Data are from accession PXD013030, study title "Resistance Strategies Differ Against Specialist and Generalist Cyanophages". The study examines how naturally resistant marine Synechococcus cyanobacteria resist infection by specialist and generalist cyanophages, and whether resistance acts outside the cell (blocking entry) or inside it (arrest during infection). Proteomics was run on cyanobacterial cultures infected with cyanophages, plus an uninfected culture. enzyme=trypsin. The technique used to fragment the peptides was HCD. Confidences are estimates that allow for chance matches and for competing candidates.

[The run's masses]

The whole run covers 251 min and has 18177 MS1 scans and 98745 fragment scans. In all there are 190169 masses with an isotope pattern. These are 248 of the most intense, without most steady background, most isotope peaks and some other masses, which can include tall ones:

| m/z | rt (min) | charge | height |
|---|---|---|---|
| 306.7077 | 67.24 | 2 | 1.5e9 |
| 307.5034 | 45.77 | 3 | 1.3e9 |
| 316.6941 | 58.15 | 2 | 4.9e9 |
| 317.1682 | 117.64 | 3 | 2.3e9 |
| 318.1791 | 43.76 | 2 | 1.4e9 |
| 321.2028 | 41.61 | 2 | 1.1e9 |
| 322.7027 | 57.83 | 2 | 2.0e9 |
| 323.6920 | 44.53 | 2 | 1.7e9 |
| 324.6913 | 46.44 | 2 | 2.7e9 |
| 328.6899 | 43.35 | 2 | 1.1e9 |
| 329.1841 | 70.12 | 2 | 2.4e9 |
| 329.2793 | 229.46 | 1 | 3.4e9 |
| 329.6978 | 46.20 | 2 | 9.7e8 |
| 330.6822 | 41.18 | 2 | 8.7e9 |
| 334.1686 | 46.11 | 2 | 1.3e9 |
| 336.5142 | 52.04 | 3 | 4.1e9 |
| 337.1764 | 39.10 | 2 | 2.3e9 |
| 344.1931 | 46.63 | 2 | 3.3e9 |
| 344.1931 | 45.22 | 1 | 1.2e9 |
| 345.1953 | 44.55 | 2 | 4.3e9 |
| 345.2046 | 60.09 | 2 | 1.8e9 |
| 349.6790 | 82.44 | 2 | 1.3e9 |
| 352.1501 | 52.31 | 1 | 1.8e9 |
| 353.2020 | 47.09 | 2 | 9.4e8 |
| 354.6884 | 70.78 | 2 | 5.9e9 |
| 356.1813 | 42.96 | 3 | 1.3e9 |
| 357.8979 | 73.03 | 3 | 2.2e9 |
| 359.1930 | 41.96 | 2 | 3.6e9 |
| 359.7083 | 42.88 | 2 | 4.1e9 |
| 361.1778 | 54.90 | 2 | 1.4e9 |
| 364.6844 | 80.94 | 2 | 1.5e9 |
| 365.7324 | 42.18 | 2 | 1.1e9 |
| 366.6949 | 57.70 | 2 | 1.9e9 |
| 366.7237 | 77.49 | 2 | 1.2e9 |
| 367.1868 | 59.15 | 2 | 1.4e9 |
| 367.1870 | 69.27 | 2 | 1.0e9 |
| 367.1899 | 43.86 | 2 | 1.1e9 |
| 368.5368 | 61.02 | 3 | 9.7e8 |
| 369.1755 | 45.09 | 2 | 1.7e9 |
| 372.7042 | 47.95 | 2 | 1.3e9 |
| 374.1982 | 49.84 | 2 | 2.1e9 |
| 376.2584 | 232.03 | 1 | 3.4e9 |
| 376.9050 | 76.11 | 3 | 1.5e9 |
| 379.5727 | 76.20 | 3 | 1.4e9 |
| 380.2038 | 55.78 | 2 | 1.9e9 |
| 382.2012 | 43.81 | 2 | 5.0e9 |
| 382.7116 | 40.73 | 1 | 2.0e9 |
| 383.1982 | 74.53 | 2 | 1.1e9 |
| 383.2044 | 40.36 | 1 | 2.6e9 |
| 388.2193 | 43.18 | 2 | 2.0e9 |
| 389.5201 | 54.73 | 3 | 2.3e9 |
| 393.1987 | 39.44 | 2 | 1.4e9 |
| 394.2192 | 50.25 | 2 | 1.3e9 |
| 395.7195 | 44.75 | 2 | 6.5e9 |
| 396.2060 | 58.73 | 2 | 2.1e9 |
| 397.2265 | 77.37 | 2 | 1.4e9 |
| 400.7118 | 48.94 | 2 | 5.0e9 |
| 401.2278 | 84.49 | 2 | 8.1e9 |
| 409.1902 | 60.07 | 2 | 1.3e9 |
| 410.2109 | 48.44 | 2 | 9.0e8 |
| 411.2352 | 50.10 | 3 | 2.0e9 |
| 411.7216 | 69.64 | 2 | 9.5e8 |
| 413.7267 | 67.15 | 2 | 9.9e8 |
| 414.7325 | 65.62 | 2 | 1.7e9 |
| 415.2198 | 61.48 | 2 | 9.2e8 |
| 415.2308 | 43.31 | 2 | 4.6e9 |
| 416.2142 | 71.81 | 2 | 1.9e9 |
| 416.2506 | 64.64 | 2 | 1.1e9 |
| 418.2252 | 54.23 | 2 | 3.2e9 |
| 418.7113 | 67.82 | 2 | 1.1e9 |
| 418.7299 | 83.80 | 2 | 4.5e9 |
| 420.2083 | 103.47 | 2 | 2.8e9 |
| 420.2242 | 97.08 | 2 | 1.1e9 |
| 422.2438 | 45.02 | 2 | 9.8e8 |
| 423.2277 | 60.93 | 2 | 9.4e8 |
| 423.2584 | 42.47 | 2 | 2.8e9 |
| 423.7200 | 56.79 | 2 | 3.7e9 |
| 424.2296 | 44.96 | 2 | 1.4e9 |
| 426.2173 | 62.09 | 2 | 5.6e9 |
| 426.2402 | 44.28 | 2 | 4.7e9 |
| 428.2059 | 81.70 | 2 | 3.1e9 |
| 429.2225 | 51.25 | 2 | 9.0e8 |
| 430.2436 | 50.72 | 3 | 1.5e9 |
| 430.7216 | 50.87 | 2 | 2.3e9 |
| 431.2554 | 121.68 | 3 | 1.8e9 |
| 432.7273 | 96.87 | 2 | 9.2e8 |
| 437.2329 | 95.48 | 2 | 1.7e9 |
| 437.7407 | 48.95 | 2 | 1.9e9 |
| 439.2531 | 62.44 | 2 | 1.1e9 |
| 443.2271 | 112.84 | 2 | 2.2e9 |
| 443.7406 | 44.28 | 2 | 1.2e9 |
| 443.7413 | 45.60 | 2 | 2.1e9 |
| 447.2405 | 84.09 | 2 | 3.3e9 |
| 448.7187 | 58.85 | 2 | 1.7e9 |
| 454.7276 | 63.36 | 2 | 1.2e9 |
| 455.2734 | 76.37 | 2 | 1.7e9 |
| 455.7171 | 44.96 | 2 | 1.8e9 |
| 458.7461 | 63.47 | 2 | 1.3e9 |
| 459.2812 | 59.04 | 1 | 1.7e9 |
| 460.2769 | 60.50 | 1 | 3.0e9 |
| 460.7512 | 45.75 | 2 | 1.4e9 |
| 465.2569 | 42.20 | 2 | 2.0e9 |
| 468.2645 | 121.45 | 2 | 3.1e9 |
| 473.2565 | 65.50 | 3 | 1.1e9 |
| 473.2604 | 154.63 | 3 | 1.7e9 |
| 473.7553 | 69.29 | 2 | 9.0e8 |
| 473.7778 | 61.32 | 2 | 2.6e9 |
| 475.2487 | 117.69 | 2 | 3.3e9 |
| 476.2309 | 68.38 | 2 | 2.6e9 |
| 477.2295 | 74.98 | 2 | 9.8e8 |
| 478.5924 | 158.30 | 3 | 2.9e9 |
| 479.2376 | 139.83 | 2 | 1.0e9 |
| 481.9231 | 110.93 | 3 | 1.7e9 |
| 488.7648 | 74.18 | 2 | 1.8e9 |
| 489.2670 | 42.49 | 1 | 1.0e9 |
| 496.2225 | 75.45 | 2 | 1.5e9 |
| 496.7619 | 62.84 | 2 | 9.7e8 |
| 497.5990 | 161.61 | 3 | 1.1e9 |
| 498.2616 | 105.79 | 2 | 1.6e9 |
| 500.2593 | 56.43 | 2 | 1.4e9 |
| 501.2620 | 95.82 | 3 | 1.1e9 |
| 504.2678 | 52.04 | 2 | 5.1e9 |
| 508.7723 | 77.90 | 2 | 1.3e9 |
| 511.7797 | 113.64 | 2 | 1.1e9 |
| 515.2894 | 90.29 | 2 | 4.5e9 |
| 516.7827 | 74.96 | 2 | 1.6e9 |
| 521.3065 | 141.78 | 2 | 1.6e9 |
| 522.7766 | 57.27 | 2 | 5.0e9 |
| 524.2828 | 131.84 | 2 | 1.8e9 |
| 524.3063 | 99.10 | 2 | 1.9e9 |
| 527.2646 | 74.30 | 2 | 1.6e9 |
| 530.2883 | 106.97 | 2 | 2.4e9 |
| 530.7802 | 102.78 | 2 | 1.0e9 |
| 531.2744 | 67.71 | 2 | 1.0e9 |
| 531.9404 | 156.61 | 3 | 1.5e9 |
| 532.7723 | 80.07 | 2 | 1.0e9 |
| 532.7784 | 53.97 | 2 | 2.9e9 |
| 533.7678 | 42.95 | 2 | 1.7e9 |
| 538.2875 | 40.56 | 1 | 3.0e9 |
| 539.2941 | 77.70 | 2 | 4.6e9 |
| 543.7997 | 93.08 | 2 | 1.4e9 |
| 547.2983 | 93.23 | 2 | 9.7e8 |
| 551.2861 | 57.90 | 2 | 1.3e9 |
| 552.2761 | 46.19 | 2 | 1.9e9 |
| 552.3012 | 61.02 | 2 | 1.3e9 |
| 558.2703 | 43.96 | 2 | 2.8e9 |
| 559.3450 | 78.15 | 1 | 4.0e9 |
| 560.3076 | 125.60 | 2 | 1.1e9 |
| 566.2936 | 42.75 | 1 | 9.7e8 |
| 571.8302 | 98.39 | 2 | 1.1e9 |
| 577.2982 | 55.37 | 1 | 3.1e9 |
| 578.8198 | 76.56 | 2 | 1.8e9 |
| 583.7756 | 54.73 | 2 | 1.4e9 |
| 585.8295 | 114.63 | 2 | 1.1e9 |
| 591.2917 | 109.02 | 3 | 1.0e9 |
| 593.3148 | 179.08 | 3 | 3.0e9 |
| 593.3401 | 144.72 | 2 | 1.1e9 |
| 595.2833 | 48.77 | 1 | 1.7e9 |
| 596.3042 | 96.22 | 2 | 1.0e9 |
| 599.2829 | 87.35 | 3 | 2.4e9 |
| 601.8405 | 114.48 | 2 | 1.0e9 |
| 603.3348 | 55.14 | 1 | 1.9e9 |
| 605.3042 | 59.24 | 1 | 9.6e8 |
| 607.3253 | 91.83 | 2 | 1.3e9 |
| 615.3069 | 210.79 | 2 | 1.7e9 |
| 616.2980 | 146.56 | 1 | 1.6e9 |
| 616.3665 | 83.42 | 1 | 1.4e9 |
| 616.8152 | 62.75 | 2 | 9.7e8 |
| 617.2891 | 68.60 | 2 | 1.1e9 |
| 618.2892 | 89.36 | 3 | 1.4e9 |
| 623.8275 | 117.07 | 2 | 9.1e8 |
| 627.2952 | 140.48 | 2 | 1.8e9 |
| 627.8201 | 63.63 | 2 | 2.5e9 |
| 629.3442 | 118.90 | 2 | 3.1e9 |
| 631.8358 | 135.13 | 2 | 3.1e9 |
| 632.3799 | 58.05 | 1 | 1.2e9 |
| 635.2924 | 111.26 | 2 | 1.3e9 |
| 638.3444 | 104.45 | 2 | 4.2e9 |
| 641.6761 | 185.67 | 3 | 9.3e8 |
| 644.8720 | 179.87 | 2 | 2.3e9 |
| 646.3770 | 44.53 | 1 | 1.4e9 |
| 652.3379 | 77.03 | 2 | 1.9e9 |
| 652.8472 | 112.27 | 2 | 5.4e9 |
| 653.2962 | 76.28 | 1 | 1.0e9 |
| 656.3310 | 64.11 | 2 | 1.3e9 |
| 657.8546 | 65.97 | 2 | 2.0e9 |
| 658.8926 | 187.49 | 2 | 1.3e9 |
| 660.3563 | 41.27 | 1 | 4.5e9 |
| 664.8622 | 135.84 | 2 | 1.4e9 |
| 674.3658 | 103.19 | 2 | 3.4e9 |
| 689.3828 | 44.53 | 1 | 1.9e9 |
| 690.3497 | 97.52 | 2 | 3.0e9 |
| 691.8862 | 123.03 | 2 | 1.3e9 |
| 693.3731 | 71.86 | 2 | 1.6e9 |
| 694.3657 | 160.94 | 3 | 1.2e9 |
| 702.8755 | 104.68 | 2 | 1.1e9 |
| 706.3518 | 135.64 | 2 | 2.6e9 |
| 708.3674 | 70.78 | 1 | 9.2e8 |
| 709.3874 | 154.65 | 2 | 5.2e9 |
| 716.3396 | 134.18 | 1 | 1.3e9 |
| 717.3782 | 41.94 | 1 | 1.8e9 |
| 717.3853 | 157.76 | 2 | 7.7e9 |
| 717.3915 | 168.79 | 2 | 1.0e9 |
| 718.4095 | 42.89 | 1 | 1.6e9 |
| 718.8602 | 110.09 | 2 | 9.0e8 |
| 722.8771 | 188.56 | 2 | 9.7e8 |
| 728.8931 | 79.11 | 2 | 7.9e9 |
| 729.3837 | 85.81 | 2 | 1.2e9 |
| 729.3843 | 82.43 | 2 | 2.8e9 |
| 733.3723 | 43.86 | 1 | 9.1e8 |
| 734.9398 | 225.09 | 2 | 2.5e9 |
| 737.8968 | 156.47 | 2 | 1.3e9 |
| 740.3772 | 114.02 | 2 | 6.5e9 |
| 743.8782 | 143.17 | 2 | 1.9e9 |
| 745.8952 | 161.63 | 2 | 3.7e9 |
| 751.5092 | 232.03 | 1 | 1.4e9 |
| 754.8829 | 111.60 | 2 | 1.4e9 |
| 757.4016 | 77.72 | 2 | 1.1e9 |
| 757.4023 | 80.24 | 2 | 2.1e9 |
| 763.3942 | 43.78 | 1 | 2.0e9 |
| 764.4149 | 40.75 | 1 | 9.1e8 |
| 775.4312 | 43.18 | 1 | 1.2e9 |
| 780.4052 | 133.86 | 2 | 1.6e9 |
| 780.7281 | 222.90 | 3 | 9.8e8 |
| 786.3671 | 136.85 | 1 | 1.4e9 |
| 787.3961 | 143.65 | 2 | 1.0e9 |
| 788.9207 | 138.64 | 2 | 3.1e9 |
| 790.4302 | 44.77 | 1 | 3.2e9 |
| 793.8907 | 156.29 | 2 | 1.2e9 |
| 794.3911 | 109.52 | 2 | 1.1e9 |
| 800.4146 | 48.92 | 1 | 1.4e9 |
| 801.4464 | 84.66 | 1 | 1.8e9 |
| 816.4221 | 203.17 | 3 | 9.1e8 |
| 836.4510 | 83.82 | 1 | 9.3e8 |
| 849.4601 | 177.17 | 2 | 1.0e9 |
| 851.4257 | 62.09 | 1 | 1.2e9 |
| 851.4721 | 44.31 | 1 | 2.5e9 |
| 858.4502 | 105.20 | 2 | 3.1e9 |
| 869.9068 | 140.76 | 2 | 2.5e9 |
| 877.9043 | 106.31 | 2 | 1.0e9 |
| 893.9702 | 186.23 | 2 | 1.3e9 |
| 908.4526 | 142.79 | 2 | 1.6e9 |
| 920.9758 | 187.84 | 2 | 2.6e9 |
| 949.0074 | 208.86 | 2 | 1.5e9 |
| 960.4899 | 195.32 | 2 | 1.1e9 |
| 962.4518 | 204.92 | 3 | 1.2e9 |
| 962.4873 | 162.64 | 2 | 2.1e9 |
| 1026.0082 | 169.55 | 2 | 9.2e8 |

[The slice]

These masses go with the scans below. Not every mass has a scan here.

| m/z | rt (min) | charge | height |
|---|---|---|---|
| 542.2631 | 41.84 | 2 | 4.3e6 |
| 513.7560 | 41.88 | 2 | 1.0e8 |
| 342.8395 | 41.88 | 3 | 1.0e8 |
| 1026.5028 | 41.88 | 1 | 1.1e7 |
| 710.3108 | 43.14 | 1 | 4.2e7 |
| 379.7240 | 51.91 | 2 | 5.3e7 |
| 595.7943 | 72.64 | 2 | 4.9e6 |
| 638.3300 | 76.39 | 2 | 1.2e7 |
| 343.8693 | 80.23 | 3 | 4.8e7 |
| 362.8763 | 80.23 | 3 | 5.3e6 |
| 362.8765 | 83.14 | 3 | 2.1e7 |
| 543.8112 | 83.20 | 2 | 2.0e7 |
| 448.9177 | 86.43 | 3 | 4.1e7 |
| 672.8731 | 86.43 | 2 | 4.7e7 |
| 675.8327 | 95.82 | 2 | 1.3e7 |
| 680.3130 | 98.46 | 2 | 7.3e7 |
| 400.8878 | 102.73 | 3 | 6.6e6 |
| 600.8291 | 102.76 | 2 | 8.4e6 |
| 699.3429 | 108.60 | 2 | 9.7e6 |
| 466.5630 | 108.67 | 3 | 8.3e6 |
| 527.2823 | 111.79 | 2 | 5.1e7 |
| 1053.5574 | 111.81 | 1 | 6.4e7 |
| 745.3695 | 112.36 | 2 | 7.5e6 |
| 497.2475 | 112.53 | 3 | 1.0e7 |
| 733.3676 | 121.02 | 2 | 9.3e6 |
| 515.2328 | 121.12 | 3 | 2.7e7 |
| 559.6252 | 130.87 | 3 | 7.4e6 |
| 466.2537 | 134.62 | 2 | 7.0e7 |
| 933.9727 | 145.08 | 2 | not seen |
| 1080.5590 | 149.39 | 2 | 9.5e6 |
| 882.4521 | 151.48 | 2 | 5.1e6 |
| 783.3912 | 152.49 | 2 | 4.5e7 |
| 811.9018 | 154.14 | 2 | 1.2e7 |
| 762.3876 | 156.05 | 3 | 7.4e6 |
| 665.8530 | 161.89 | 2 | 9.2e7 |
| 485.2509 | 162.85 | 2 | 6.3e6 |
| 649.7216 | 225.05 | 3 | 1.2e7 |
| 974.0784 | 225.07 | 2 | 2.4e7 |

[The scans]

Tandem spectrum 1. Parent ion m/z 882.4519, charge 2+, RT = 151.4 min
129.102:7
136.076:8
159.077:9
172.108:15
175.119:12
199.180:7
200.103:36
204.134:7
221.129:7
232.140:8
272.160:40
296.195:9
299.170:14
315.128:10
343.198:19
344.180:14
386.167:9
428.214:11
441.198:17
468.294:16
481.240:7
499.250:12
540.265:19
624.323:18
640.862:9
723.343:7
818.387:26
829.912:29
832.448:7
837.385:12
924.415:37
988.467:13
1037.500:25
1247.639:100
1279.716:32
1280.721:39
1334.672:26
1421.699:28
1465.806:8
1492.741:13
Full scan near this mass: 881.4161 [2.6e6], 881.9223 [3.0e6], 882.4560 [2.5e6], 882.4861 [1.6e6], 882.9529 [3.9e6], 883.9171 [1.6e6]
What it could be:
1. SAIASSPILSNTFNEGR | very strong
Ions assigned: 175.119 y1, 232.140 y2, 723.343 y6, 837.385 y7, 924.415 y8, 1037.500 y9, 1247.639 y11, 624.323 y11²⁺, 1334.672 y12, 1421.699 y13, 1492.741 y14, 159.077 b2, 272.160 b3, 343.198 b4, 499.250 b6-H2O

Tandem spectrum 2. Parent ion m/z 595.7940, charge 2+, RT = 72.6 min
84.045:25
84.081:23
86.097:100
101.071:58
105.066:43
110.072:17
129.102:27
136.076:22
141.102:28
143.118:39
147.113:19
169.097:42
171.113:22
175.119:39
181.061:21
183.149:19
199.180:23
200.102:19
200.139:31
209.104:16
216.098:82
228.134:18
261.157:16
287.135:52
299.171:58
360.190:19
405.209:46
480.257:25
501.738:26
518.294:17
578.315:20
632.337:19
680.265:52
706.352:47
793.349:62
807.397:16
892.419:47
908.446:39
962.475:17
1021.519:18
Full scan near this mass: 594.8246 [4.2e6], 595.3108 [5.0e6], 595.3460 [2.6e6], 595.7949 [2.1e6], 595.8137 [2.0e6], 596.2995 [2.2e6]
What it could be:
1. VAQVLC(+57.02)ESRE | moderate
Ions assigned: 680.265 y5, 793.349 y6, 892.419 y7, 171.113 b2, 299.171 b3, 287.135 y2-NH3, 501.738 y8-H2O²⁺, 143.118 a2, 84.045 imm E-H2O, 86.097 imm L/I, 101.071 imm Q

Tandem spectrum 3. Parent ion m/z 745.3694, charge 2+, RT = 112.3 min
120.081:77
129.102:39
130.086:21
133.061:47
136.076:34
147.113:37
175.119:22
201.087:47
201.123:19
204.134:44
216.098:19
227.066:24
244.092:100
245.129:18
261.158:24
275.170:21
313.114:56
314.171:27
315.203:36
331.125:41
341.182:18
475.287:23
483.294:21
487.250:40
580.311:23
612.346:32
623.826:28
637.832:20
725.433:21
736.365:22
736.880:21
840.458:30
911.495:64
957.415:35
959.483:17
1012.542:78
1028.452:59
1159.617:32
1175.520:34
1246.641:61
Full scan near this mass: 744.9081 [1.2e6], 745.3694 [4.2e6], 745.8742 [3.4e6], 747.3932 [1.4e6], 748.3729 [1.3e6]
What it could be:
1. DQSFTADLHSAAVK | very strong
Ions assigned: 147.113 y1, 475.287 y5, 612.346 y6, 725.433 y7, 840.458 y8, 911.495 y9, 1012.542 y10, 1159.617 y11, 580.311 y11²⁺, 1246.641 y12, 623.826 y12²⁺, 244.092 b2, 331.125 b3, 129.102 y1-H2O, 130.086 y1-NH3, 227.066 b2-NH3, 313.114 b3-H2O, 216.098 a2, 736.365 parent-H2O²⁺, 120.081 imm F

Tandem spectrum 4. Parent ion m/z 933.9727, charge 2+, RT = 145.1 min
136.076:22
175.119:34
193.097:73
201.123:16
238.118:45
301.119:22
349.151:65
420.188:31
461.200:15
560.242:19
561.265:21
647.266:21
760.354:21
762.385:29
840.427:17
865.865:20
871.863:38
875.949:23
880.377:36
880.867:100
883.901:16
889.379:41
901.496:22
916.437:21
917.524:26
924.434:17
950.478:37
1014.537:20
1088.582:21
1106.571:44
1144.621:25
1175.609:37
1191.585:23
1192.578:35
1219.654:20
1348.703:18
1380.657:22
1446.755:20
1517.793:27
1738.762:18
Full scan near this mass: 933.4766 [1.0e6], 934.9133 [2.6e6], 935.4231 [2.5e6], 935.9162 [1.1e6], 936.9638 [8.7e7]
What it could be:
1. ADPYAELGVSSSASAAEIK with an M+1 precursor | moderate
Ions assigned: 950.478 y10, 1106.571 y12, 1219.654 y13, 1348.703 y14, 840.427 y17²⁺, 647.266 b6, 760.354 b7, 916.437 b9, 136.076 imm Y

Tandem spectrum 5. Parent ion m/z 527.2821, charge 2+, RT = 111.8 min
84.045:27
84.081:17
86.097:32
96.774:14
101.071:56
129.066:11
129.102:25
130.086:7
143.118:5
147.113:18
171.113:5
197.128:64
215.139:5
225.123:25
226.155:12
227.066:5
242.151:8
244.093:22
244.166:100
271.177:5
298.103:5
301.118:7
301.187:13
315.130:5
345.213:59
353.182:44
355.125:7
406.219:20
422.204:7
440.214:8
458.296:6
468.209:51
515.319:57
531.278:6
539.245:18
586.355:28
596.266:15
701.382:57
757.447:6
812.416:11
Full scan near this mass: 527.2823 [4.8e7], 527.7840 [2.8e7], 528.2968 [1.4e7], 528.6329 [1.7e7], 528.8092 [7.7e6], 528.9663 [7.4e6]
What it could be:
1. (-17.03)-QIQDAGITPK | very strong
Ions assigned: 147.113 y1, 244.166 y2, 345.213 y3, 458.296 y4, 515.319 y5, 586.355 y6, 701.382 y7, 225.123 b2, 353.182 b3, 468.209 b4, 539.245 b5, 596.266 b6, 129.102 y1-H2O, 130.086 y1-NH3, 226.155 y2-H2O, 812.416 y8-NH3, 406.219 y8-H2O²⁺, 84.045 a1, 197.128 a2, 440.214 a4, 129.066 internal AG, 143.118 internal GI-CO, 171.113 internal GI, 215.139 internal IT, 242.151 internal IQ, 244.093 internal QD, 315.130 internal QDA, 84.081 imm K-NH3, 86.097 imm L/I, 101.071 imm Q

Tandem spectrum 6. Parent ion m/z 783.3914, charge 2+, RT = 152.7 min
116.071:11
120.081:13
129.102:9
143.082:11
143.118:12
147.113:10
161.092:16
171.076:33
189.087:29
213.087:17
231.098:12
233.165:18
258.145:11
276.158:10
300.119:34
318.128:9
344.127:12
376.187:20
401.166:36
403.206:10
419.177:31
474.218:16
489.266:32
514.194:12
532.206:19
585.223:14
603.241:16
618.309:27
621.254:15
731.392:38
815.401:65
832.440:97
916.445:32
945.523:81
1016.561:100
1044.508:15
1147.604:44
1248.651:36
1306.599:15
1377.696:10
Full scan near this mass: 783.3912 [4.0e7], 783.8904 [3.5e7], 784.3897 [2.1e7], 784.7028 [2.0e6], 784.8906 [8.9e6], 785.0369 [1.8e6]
What it could be:
1. STETMALTLENVEK | very strong
Ions assigned: 147.113 y1, 276.158 y2, 489.266 y4, 618.309 y5, 731.392 y6, 832.440 y7, 945.523 y8, 1016.561 y9, 1147.604 y10, 1248.651 y11, 1377.696 y12, 189.087 b2, 318.128 b3, 419.177 b4, 621.254 b6, 129.102 y1-H2O, 258.145 y2-H2O, 171.076 b2-H2O, 300.119 b3-H2O, 401.166 b4-H2O, 532.206 b5-H2O, 603.241 b6-H2O, 161.092 a2, 213.087 internal TE-H2O, 231.098 internal TE
Probable second peptide in the scan: IFDFQTPESVGGNR (2+, m/z 783.88): 376.187 b3, 403.206 y4, 815.401 y8, 916.445 y9, 1044.508 y10, 1306.599 y12

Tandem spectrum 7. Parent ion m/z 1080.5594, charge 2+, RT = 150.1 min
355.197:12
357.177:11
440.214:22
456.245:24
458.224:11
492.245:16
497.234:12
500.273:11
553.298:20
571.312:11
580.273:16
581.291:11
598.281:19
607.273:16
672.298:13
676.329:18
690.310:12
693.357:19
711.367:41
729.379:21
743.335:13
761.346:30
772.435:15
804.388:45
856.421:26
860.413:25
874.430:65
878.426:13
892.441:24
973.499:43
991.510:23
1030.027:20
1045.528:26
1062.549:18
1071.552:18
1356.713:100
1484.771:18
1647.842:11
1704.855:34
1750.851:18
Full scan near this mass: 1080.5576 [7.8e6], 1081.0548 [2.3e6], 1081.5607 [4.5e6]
What it could be: no confident match

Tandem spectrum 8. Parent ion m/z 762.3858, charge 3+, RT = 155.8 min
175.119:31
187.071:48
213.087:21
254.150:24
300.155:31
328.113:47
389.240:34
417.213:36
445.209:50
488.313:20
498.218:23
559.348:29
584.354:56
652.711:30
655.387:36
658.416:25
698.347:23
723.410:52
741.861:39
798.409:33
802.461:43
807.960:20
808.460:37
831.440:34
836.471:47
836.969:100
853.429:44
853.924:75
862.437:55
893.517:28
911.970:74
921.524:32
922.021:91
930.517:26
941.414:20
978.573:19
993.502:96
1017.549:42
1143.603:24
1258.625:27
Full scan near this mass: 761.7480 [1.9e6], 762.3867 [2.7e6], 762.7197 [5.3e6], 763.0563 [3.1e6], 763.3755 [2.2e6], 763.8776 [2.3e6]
What it could be:
1. EGIYVQLSHN(+0.98)GDGQQVAVLEK | very strong
Ions assigned: 389.240 y3, 488.313 y4, 559.348 y5, 658.416 y6, 1143.603 y11, 1258.625 y12, 698.347 y13²⁺, 741.861 y14²⁺, 798.409 y15²⁺, 862.437 y16²⁺, 911.970 y17²⁺, 993.502 y18²⁺, 187.071 b2, 300.155 b3, 853.429 y16-H2O²⁺, 853.924 y16-NH3²⁺, 445.209 b4-H2O

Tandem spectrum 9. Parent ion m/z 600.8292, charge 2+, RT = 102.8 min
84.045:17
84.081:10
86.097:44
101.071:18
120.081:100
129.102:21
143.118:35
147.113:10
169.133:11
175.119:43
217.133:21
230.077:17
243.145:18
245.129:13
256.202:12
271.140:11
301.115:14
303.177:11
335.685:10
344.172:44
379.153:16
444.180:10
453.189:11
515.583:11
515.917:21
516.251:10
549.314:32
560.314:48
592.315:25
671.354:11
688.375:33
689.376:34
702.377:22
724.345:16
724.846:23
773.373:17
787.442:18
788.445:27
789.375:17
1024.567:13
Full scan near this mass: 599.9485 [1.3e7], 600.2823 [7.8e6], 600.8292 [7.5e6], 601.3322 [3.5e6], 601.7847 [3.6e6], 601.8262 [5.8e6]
What it could be:
1. RVAEAWLAER | weak
Ions assigned: 175.119 y1, 592.315 parent-NH3²⁺, 84.045 imm E-H2O, 86.097 imm L/I

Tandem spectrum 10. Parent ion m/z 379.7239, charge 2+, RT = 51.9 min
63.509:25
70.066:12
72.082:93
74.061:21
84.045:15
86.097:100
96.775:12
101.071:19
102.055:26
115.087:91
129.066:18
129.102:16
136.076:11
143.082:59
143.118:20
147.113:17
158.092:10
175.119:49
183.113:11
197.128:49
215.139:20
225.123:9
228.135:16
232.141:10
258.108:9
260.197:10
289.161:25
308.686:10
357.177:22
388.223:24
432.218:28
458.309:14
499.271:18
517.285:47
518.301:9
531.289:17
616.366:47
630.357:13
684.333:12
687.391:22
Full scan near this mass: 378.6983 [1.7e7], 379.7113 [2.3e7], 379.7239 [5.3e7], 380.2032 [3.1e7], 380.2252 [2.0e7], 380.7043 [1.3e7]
What it could be:
1. AAVEQLK | weak
2. AAVEQIK | weak
Ions assigned under the best match: 147.113 y1, 260.197 y2, 616.366 y5, 308.686 y5²⁺, 143.082 b2, 129.102 y1-H2O, 115.087 a2, 258.108 internal EQ, 357.177 internal VEQ, 72.082 imm V, 84.045 imm E-H2O, 86.097 imm L/I, 101.071 imm Q, 102.055 imm E

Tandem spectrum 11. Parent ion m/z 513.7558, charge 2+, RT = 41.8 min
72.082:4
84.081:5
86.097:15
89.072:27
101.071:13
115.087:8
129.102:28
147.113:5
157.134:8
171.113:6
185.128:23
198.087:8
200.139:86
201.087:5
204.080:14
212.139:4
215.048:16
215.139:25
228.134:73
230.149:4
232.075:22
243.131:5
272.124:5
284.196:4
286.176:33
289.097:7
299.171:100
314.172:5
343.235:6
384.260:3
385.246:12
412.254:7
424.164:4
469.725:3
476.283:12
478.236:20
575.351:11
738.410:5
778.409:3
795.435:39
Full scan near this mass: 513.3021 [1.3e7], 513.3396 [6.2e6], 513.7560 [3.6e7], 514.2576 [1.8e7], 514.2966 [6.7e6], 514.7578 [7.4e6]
What it could be:
1. AC(+57.02)GYVSNKK | very strong
Ions assigned: 147.113 y1, 476.283 y4, 575.351 y5, 738.410 y6, 795.435 y7, 478.236 y8²⁺, 232.075 b2, 289.097 b3, 129.102 y1-H2O, 778.409 y7-NH3, 469.725 y8-NH3²⁺, 204.080 a2, 72.082 imm V, 84.081 imm K-NH3

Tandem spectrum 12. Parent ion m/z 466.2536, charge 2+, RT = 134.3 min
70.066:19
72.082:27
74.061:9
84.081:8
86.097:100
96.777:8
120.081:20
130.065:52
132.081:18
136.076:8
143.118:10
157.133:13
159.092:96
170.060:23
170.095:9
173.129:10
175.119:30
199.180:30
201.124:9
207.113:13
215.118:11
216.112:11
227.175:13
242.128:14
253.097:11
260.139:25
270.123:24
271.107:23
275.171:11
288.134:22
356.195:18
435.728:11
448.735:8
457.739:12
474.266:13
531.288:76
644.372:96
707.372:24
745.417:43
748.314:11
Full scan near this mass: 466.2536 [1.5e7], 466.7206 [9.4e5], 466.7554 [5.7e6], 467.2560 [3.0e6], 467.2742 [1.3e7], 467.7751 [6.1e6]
What it could be:
1. WTLGGIER | very strong
Ions assigned: 175.119 y1, 474.266 y4, 531.288 y5, 644.372 y6, 745.417 y7, 288.134 b2, 270.123 b2-H2O, 260.139 a2, 457.739 parent-NH3²⁺, 74.061 imm T, 86.097 imm L/I, 159.092 imm W

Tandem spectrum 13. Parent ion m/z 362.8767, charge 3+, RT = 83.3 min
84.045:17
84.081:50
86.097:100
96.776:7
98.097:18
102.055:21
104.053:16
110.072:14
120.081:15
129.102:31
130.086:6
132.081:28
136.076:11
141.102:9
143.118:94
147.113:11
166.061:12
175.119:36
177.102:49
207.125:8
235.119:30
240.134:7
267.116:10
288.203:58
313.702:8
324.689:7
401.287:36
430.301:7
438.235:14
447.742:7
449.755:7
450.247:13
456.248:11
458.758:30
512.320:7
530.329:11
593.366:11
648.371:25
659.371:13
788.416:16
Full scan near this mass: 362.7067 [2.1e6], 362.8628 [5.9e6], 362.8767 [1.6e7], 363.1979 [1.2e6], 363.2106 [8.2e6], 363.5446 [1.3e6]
What it could be:
1. (+57.02)-IKEEELLR | strong
Ions assigned: 175.119 y1, 288.203 y2, 401.287 y3, 530.329 y4, 659.371 y5, 788.416 y6, 458.758 y7²⁺, 512.320 y4-H2O, 449.755 y7-H2O²⁺, 450.247 y7-NH3²⁺, 141.102 b2-H2O²⁺, 143.118 a1, 84.045 imm E-H2O, 84.081 imm K-NH3, 86.097 imm L/I, 102.055 imm E

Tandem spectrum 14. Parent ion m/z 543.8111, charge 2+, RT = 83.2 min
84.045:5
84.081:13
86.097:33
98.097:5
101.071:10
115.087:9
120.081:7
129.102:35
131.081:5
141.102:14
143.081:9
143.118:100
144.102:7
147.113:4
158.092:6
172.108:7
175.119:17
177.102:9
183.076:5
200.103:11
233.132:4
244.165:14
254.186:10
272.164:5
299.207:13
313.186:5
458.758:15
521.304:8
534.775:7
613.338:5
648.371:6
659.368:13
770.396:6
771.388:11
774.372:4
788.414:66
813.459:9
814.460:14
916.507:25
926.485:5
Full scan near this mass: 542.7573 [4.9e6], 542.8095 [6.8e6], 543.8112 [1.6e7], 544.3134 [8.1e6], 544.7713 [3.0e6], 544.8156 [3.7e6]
Same neutral mass as scan 13, in a different charge state and at about the same time. Recurring here: that scan's y1, y5, y6 and y7²⁺.
What it could be:
1. (+57.02)-IKEEELLR | moderate
Ions assigned: 175.119 y1, 659.368 y5, 788.414 y6, 916.507 y7, 458.758 y7²⁺, 299.207 b2, 158.092 y1-NH3, 770.396 y6-H2O, 771.388 y6-NH3, 143.118 a1, 84.045 imm E-H2O, 84.081 imm K-NH3, 86.097 imm L/I

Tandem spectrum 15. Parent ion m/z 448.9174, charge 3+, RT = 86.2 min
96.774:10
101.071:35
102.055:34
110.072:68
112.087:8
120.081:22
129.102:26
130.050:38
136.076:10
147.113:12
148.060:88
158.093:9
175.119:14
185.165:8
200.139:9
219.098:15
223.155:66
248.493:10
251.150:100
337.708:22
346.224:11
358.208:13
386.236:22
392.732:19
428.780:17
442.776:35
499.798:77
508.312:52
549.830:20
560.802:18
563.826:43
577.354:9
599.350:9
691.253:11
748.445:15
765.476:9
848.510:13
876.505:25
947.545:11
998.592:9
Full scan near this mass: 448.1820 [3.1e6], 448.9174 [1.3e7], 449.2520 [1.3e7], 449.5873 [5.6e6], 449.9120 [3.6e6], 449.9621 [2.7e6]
What it could be:
1. HLLGRPPINQAE | very strong
Ions assigned: 148.060 y1, 219.098 y2, 251.150 b2, 577.354 b5, 337.708 b6²⁺, 386.236 b7²⁺, 442.776 b8²⁺, 998.592 b9, 499.798 b9²⁺, 563.826 b10²⁺, 599.350 b11²⁺, 130.050 y1-H2O, 346.224 b3-H2O, 223.155 a2, 101.071 imm Q, 102.055 imm E, 110.072 imm H, 112.087 imm R-NH3

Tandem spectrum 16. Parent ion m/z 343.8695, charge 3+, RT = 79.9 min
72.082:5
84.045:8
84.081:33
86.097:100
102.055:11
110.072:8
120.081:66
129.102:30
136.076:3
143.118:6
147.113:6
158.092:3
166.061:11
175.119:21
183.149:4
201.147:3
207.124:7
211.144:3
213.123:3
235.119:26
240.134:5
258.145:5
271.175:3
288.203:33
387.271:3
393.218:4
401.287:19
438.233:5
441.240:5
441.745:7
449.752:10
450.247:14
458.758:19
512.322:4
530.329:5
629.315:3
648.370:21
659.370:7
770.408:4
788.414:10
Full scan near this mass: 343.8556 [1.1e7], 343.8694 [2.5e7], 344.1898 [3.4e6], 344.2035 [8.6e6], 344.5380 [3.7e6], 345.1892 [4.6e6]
Against scan 13, the neutral mass is about 57.02 Da lighter. Shared peaks include that scan's y1, y2, y3, y4, y5, y6 and y7²⁺.
What it could be:
1. IKEEELLR | very strong
Ions assigned: 175.119 y1, 288.203 y2, 401.287 y3, 201.147 y3²⁺, 530.329 y4, 659.370 y5, 788.414 y6, 458.758 y7²⁺, 629.315 b5, 158.092 y1-NH3, 271.175 y2-NH3, 512.322 y4-H2O, 770.408 y6-H2O, 449.752 y7-H2O²⁺, 450.247 y7-NH3²⁺, 240.134 internal KE-H2O, 258.145 internal KE, 84.045 imm E-H2O, 84.081 imm K-NH3, 86.097 imm L/I, 102.055 imm E

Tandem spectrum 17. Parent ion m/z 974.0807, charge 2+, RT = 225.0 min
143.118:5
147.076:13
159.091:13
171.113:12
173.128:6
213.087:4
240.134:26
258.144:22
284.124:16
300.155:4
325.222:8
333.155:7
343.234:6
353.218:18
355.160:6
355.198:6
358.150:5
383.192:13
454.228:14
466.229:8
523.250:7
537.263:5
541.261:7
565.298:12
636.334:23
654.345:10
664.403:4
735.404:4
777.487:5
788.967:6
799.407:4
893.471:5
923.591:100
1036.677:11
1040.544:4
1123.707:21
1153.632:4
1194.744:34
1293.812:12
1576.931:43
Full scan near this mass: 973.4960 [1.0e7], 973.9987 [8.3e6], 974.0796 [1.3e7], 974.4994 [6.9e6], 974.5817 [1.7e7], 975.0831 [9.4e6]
What it could be:
1. AVSIPDAVASLPPAALTLLK | strong
Ions assigned: 923.591 y9, 1036.677 y10, 1123.707 y11, 1194.744 y12, 1293.812 y13, 1576.931 y16, 788.967 y16²⁺, 171.113 b2, 258.144 b3, 654.345 b7, 240.134 b3-H2O, 353.218 b4-H2O, 565.298 b6-H2O, 636.334 b7-H2O, 735.404 b8-H2O, 893.471 b10-H2O, 143.118 a2, 213.087 internal PD, 284.124 internal PDA, 383.192 internal PDAV, 454.228 internal PDAVA, 541.261 internal PDAVAS

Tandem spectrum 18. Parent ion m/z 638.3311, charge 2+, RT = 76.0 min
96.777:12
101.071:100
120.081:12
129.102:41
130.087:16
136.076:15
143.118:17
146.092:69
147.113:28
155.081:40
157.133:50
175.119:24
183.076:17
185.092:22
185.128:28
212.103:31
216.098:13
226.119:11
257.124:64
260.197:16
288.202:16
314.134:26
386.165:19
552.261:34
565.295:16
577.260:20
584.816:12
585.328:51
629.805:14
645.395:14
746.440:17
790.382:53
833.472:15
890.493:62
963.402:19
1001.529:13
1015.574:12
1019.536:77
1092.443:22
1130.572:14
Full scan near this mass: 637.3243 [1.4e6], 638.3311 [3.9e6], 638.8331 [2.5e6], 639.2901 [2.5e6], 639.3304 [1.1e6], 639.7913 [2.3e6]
What it could be:
1. (+57.02)-AQEGSTGTNLLK | moderate
Ions assigned: 147.113 y1, 260.197 y2, 645.395 y6, 746.440 y7, 833.472 y8, 890.493 y9, 1019.536 y10, 257.124 b2, 386.165 b3, 129.102 y1-H2O, 130.087 y1-NH3, 1001.529 y10-H2O, 1130.572 y11-NH3, 565.295 y11-H2O²⁺, 101.071 a1, 216.098 internal TN

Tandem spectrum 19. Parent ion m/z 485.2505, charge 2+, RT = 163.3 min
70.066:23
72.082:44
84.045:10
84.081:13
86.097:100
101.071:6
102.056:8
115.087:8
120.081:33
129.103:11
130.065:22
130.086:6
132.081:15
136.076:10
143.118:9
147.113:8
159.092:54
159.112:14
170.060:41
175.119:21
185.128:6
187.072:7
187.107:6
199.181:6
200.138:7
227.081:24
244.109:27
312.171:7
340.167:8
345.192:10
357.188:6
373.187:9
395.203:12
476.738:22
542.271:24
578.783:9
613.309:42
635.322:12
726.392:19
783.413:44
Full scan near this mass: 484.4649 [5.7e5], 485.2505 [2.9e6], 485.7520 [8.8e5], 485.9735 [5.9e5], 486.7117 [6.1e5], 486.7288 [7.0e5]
What it could be:
1. WGLAFGYR | very strong
Ions assigned: 175.119 y1, 395.203 y3, 542.271 y4, 613.309 y5, 726.392 y6, 783.413 y7, 244.109 b2, 357.188 b3, 476.738 parent-NH3²⁺, 185.128 internal LA, 86.097 imm L/I, 120.081 imm F, 136.076 imm Y, 159.092 imm W

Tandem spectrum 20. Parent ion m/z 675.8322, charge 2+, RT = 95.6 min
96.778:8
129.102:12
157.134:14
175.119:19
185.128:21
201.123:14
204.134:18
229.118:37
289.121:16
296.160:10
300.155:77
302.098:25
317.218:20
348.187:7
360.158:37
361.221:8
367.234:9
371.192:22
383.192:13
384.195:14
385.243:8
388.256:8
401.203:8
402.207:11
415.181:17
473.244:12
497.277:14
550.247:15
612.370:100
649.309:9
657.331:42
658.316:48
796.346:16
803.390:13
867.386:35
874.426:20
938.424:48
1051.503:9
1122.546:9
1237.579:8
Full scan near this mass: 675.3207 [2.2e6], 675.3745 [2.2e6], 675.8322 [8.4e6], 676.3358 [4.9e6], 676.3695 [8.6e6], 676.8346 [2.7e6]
What it could be:
1. IDALAAM(+15.99)VSDSNK | very strong
Ions assigned: 348.187 y3, 550.247 y5, 649.309 y6, 796.346 y7, 867.386 y8, 938.424 y9, 1051.503 y10, 1122.546 y11, 1237.579 y12, 229.118 b2, 300.155 b3, 129.102 y1-H2O, 803.390 y8-CH4SO, 874.426 y9-CH4SO, 201.123 a2, 371.192 internal DALA

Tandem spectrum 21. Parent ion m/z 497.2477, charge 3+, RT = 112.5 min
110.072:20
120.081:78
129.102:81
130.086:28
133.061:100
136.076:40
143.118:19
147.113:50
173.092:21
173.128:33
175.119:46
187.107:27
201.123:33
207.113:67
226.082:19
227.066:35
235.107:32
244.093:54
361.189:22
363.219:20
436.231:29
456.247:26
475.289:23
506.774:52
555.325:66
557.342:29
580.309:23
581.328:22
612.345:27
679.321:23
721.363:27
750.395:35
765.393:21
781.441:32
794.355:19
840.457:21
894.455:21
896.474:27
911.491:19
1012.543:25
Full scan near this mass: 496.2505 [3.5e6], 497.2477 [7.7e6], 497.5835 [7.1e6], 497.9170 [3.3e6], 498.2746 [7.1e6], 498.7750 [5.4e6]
Same neutral mass as scan 3, in a different charge state and at about the same time. Shared peaks include that scan's b2, y1, y5, y6, y8, y9, y10 and y11²⁺.
What it could be:
1. DQSFTADLHSAAVK | very strong
Ions assigned: 147.113 y1, 475.289 y5, 612.345 y6, 363.219 y7²⁺, 840.457 y8, 911.491 y9, 456.247 y9²⁺, 1012.543 y10, 506.774 y10²⁺, 580.309 y11²⁺, 244.093 b2, 129.102 y1-H2O, 130.086 y1-NH3, 226.082 b2-H2O, 227.066 b2-NH3, 110.072 imm H, 120.081 imm F

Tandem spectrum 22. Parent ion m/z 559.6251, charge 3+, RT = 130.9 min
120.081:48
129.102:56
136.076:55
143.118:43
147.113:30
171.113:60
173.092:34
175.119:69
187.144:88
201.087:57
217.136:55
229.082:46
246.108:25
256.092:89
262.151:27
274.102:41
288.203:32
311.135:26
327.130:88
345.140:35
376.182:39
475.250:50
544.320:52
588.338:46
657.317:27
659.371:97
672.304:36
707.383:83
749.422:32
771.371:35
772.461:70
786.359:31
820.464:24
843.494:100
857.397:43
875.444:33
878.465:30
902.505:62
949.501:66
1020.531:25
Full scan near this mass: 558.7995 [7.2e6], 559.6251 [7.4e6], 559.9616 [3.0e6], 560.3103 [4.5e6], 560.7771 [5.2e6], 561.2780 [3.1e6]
What it could be:
1. KE(+57.02)AEAAEALYQQIR | very weak
2. KEAE(+57.02)AAEALYQQIR | very weak
Ions assigned under the best match: 175.119 y1, 288.203 y2, 544.320 y4, 707.383 y5, 820.464 y6, 657.317 b6, 786.359 b7, 857.397 b8, 136.076 imm Y

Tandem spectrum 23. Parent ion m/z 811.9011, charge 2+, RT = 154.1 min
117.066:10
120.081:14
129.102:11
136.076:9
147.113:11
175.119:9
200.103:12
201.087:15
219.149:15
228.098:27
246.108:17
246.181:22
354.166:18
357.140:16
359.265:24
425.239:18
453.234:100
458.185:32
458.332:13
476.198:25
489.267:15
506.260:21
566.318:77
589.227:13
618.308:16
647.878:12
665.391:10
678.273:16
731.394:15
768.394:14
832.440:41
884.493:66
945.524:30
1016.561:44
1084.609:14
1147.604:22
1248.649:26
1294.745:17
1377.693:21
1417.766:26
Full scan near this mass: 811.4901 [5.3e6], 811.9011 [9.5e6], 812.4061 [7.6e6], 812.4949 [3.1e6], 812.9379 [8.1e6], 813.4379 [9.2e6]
Compared with scan 6, the neutral mass is about 57.02 Da heavier. Shared peaks include that scan's y5, y6, y7, y8, y9, y10, y11 and y12. Shifted by that mass: scan 6's b2 to 246.108, b4 to 476.198, b6 to 678.273.
What it could be:
1. (+57.02)-STETMALTLENVEK | moderate
Ions assigned: 147.113 y1, 489.267 y4, 618.308 y5, 731.394 y6, 832.440 y7, 945.524 y8, 1016.561 y9, 1147.604 y10, 1248.649 y11, 1377.693 y12, 246.108 b2, 476.198 b4, 678.273 b6, 129.102 y1-H2O, 228.098 b2-H2O, 357.140 b3-H2O, 458.185 b4-H2O, 589.227 b5-H2O, 117.066 a1

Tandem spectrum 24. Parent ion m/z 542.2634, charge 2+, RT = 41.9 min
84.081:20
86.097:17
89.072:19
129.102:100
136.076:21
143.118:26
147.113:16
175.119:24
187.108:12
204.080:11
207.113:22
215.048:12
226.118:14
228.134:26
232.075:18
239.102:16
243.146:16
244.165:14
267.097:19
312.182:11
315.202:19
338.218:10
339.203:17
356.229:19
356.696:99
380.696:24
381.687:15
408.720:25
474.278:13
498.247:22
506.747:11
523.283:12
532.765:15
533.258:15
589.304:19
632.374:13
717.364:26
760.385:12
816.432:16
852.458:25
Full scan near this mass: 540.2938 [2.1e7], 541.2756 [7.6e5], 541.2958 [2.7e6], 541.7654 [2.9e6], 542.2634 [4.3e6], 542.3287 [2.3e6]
What it could be:
1. AC(+57.02)GYVSNK(+57.02)K | very weak
Ions assigned: 147.113 y1, 632.374 y5, 852.458 y7, 506.747 y8²⁺, 232.075 b2, 129.102 y1-H2O, 315.202 y2-NH3, 204.080 a2, 533.258 parent-H2O²⁺, 84.081 imm K-NH3, 136.076 imm Y

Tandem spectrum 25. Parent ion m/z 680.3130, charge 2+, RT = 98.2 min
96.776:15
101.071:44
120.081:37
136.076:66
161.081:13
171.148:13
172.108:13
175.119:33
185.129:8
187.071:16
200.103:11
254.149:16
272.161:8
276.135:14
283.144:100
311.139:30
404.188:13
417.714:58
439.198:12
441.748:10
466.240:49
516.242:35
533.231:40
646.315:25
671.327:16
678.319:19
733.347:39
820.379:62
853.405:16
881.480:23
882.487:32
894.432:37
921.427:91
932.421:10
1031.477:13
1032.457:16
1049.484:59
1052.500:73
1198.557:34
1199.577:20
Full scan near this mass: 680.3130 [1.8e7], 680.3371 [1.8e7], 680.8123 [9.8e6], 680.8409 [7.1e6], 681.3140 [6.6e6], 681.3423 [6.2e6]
What it could be:
1. YFQTSSIENDR | very strong
Ions assigned: 175.119 y1, 404.188 y3, 533.231 y4, 646.315 y5, 733.347 y6, 820.379 y7, 921.427 y8, 1049.484 y9, 311.139 b2, 439.198 b3, 1031.477 y9-H2O, 1032.457 y9-NH3, 516.242 y9-H2O²⁺, 283.144 a2, 276.135 internal FQ, 101.071 imm Q, 120.081 imm F, 136.076 imm Y

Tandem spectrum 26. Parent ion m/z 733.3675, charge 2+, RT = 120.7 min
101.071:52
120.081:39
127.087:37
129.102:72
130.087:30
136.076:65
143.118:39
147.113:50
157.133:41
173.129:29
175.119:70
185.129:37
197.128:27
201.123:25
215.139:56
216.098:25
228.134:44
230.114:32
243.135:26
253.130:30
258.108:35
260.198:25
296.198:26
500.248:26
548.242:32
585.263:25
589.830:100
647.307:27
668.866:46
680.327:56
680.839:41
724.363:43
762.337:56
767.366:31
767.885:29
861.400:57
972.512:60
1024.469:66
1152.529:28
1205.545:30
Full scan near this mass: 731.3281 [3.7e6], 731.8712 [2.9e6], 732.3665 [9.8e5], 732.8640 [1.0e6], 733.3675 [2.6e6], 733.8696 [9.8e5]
What it could be:
1. RLDDYIGQDELK with an M+1 precursor | weak
Ions assigned: 147.113 y1, 260.198 y2, 500.248 b4, 1205.545 b10, 129.102 y1-H2O, 130.087 y1-NH3, 724.363 parent-NH3²⁺, 101.071 imm Q, 136.076 imm Y

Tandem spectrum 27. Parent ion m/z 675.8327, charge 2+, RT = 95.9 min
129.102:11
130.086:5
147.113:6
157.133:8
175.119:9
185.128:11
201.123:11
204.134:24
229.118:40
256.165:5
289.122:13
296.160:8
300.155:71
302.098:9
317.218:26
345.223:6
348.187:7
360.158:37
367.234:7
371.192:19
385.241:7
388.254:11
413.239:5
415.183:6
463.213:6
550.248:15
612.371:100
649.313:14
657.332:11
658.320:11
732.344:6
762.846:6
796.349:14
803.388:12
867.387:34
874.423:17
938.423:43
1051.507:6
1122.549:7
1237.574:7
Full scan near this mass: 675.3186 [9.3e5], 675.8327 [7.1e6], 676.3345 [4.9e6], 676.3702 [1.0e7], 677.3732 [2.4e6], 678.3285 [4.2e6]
Same precursor as scan 20 and at about the same time. The peaks in common include that scan's y5, y6, y7, y8, y9, y10, y11 and y12.
What it could be:
1. IDALAAM(+15.99)VSDSNK | very strong
Ions assigned: 147.113 y1, 348.187 y3, 463.213 y4, 550.248 y5, 649.313 y6, 796.349 y7, 867.387 y8, 938.423 y9, 1051.507 y10, 1122.549 y11, 1237.574 y12, 229.118 b2, 300.155 b3, 413.239 b4, 129.102 y1-H2O, 130.086 y1-NH3, 803.388 y8-CH4SO, 874.423 y9-CH4SO, 201.123 a2, 385.241 a4, 157.133 internal AL-CO, 185.128 internal AL, 256.165 internal ALA, 371.192 internal DALA

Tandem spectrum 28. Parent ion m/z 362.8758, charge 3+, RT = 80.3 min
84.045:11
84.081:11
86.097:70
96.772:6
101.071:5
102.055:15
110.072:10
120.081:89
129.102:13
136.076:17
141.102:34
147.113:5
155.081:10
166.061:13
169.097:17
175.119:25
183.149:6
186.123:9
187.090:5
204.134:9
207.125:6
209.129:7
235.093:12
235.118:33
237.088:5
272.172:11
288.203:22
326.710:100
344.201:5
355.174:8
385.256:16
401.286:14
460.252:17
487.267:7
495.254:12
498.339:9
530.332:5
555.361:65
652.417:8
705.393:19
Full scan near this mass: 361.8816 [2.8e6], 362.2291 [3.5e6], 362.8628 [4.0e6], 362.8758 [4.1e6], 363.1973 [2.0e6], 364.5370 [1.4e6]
What it could be:
1. IK(+57.02)EEELLR | very weak
2. (+57.02)-IKEEELLR | very weak
3. IKEE(+57.02)ELLR | very weak
4. IKE(+57.02)EELLR | very weak
Ions assigned under the best match: 175.119 y1, 288.203 y2, 401.286 y3, 530.332 y4, 487.267 y7²⁺, 141.102 b2-H2O²⁺, 84.045 imm E-H2O, 86.097 imm L/I, 102.055 imm E

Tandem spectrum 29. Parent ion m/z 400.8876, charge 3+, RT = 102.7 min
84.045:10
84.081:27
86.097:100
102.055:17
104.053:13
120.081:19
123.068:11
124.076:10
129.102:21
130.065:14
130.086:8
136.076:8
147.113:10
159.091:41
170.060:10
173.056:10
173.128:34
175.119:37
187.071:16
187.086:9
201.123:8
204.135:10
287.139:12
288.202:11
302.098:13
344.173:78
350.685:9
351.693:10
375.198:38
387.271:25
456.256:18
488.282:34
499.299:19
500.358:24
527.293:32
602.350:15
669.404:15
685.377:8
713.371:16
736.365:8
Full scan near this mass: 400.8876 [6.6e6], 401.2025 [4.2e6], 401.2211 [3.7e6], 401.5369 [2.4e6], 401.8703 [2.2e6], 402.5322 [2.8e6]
What it could be:
1. RVAEAWLAER | very strong
Ions assigned: 175.119 y1, 375.198 y3, 488.282 y4, 456.256 b4, 527.293 b5, 713.371 b6, 120.081 b2-NH3²⁺, 499.299 a5, 685.377 a6, 84.045 imm E-H2O, 86.097 imm L/I, 102.055 imm E, 159.091 imm W

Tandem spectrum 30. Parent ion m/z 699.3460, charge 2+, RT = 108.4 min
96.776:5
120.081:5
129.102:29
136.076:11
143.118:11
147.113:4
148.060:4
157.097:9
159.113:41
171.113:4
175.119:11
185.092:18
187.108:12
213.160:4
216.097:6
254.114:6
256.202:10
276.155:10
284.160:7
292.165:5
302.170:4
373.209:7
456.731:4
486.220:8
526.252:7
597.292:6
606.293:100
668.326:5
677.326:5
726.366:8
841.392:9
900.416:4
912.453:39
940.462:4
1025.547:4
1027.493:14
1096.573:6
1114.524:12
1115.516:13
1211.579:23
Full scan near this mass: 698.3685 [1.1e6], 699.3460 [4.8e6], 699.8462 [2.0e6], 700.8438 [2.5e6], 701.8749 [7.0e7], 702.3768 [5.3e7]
What it could be:
1. SVPSSVDSISYKE | very strong
Ions assigned: 148.060 y1, 276.155 y2, 526.252 y4, 726.366 y6, 841.392 y7, 940.462 y8, 1027.493 y9, 1114.524 y10, 1211.579 y11, 606.293 y11²⁺, 187.108 b2, 284.160 b3, 597.292 y11-H2O²⁺, 159.113 a2, 157.097 internal PS-CO, 185.092 internal PS, 292.165 internal YK, 486.220 internal PSSVD, 136.076 imm Y

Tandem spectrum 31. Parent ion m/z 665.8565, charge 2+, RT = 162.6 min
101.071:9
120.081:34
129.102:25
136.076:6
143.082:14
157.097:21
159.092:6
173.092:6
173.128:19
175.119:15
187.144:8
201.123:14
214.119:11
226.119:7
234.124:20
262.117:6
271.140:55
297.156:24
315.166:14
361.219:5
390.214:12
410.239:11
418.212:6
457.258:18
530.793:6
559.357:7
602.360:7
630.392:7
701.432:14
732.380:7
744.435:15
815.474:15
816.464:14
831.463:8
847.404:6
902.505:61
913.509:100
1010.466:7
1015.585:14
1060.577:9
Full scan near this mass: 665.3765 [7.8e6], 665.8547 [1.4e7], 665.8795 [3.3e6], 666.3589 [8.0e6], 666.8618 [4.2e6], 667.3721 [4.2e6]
What it could be:
1. GVNFPDVQLSVR | very strong
Ions assigned: 175.119 y1, 361.219 y3, 602.360 y5, 701.432 y6, 816.464 y7, 913.509 y8, 457.258 y8²⁺, 1060.577 y9, 530.793 y9²⁺, 157.097 b2, 271.140 b3, 418.212 b4, 129.102 a2, 390.214 a4, 173.128 internal LS-CO, 201.123 internal LS, 234.124 internal NF-CO, 262.117 internal NF, 101.071 imm Q, 120.081 imm F
Probable second peptide in the scan: AAATISANASAIIR (2+, m/z 665.38): 143.082 b2, 214.119 b3, 315.166 b4, 559.357 y5, 630.392 y6, 744.435 y7, 815.474 y8, 902.505 y9, 1015.585 y10

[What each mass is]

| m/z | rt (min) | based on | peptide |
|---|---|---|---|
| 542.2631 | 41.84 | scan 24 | AC(+57.02)GYVSNK(+57.02)K (only a guess) |
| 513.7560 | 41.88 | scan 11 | AC(+57.02)GYVSNKK |
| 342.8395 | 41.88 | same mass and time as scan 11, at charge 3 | AC(+57.02)GYVSNKK |
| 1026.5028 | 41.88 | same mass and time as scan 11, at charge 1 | AC(+57.02)GYVSNKK |
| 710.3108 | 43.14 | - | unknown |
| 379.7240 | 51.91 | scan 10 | AAVEQLK (I or L uncertain) |
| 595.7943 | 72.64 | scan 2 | VAQVLC(+57.02)ESRE (uncertain) |
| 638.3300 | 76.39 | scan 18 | (+57.02)-AQEGSTGTNLLK (uncertain) |
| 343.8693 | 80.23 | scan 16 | IKEEELLR |
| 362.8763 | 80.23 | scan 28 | IK(+57.02)EEELLR (only a guess) |
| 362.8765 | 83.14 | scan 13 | (+57.02)-IKEEELLR |
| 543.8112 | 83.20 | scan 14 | (+57.02)-IKEEELLR (uncertain) |
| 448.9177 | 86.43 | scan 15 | HLLGRPPINQAE |
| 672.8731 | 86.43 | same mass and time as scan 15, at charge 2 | HLLGRPPINQAE |
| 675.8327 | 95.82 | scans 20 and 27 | IDALAAM(+15.99)VSDSNK |
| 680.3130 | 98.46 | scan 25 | YFQTSSIENDR |
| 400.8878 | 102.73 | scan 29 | RVAEAWLAER |
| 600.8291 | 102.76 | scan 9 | RVAEAWLAER (uncertain) |
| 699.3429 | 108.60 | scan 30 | SVPSSVDSISYKE |
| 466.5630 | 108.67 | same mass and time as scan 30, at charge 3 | SVPSSVDSISYKE |
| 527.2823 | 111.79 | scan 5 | (-17.03)-QIQDAGITPK |
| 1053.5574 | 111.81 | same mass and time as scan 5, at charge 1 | (-17.03)-QIQDAGITPK |
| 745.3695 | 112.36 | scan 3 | DQSFTADLHSAAVK |
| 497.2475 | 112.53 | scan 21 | DQSFTADLHSAAVK |
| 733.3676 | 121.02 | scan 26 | RLDDYIGQDELK with an M+1 precursor (uncertain) |
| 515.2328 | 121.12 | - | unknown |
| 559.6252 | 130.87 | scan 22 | KE(+57.02)AEAAEALYQQIR (only a guess) |
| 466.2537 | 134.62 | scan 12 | WTLGGIER |
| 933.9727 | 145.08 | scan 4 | ADPYAELGVSSSASAAEIK with an M+1 precursor (uncertain) |
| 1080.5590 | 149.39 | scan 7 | unknown |
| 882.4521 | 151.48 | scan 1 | SAIASSPILSNTFNEGR |
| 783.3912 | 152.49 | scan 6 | STETMALTLENVEK |
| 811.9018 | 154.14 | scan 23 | (+57.02)-STETMALTLENVEK (uncertain) |
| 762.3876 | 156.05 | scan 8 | EGIYVQLSHN(+0.98)GDGQQVAVLEK |
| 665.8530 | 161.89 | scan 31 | GVNFPDVQLSVR |
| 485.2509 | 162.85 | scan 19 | WGLAFGYR |
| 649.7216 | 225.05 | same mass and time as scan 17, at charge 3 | AVSIPDAVASLPPAALTLLK |
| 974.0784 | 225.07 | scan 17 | AVSIPDAVASLPPAALTLLK |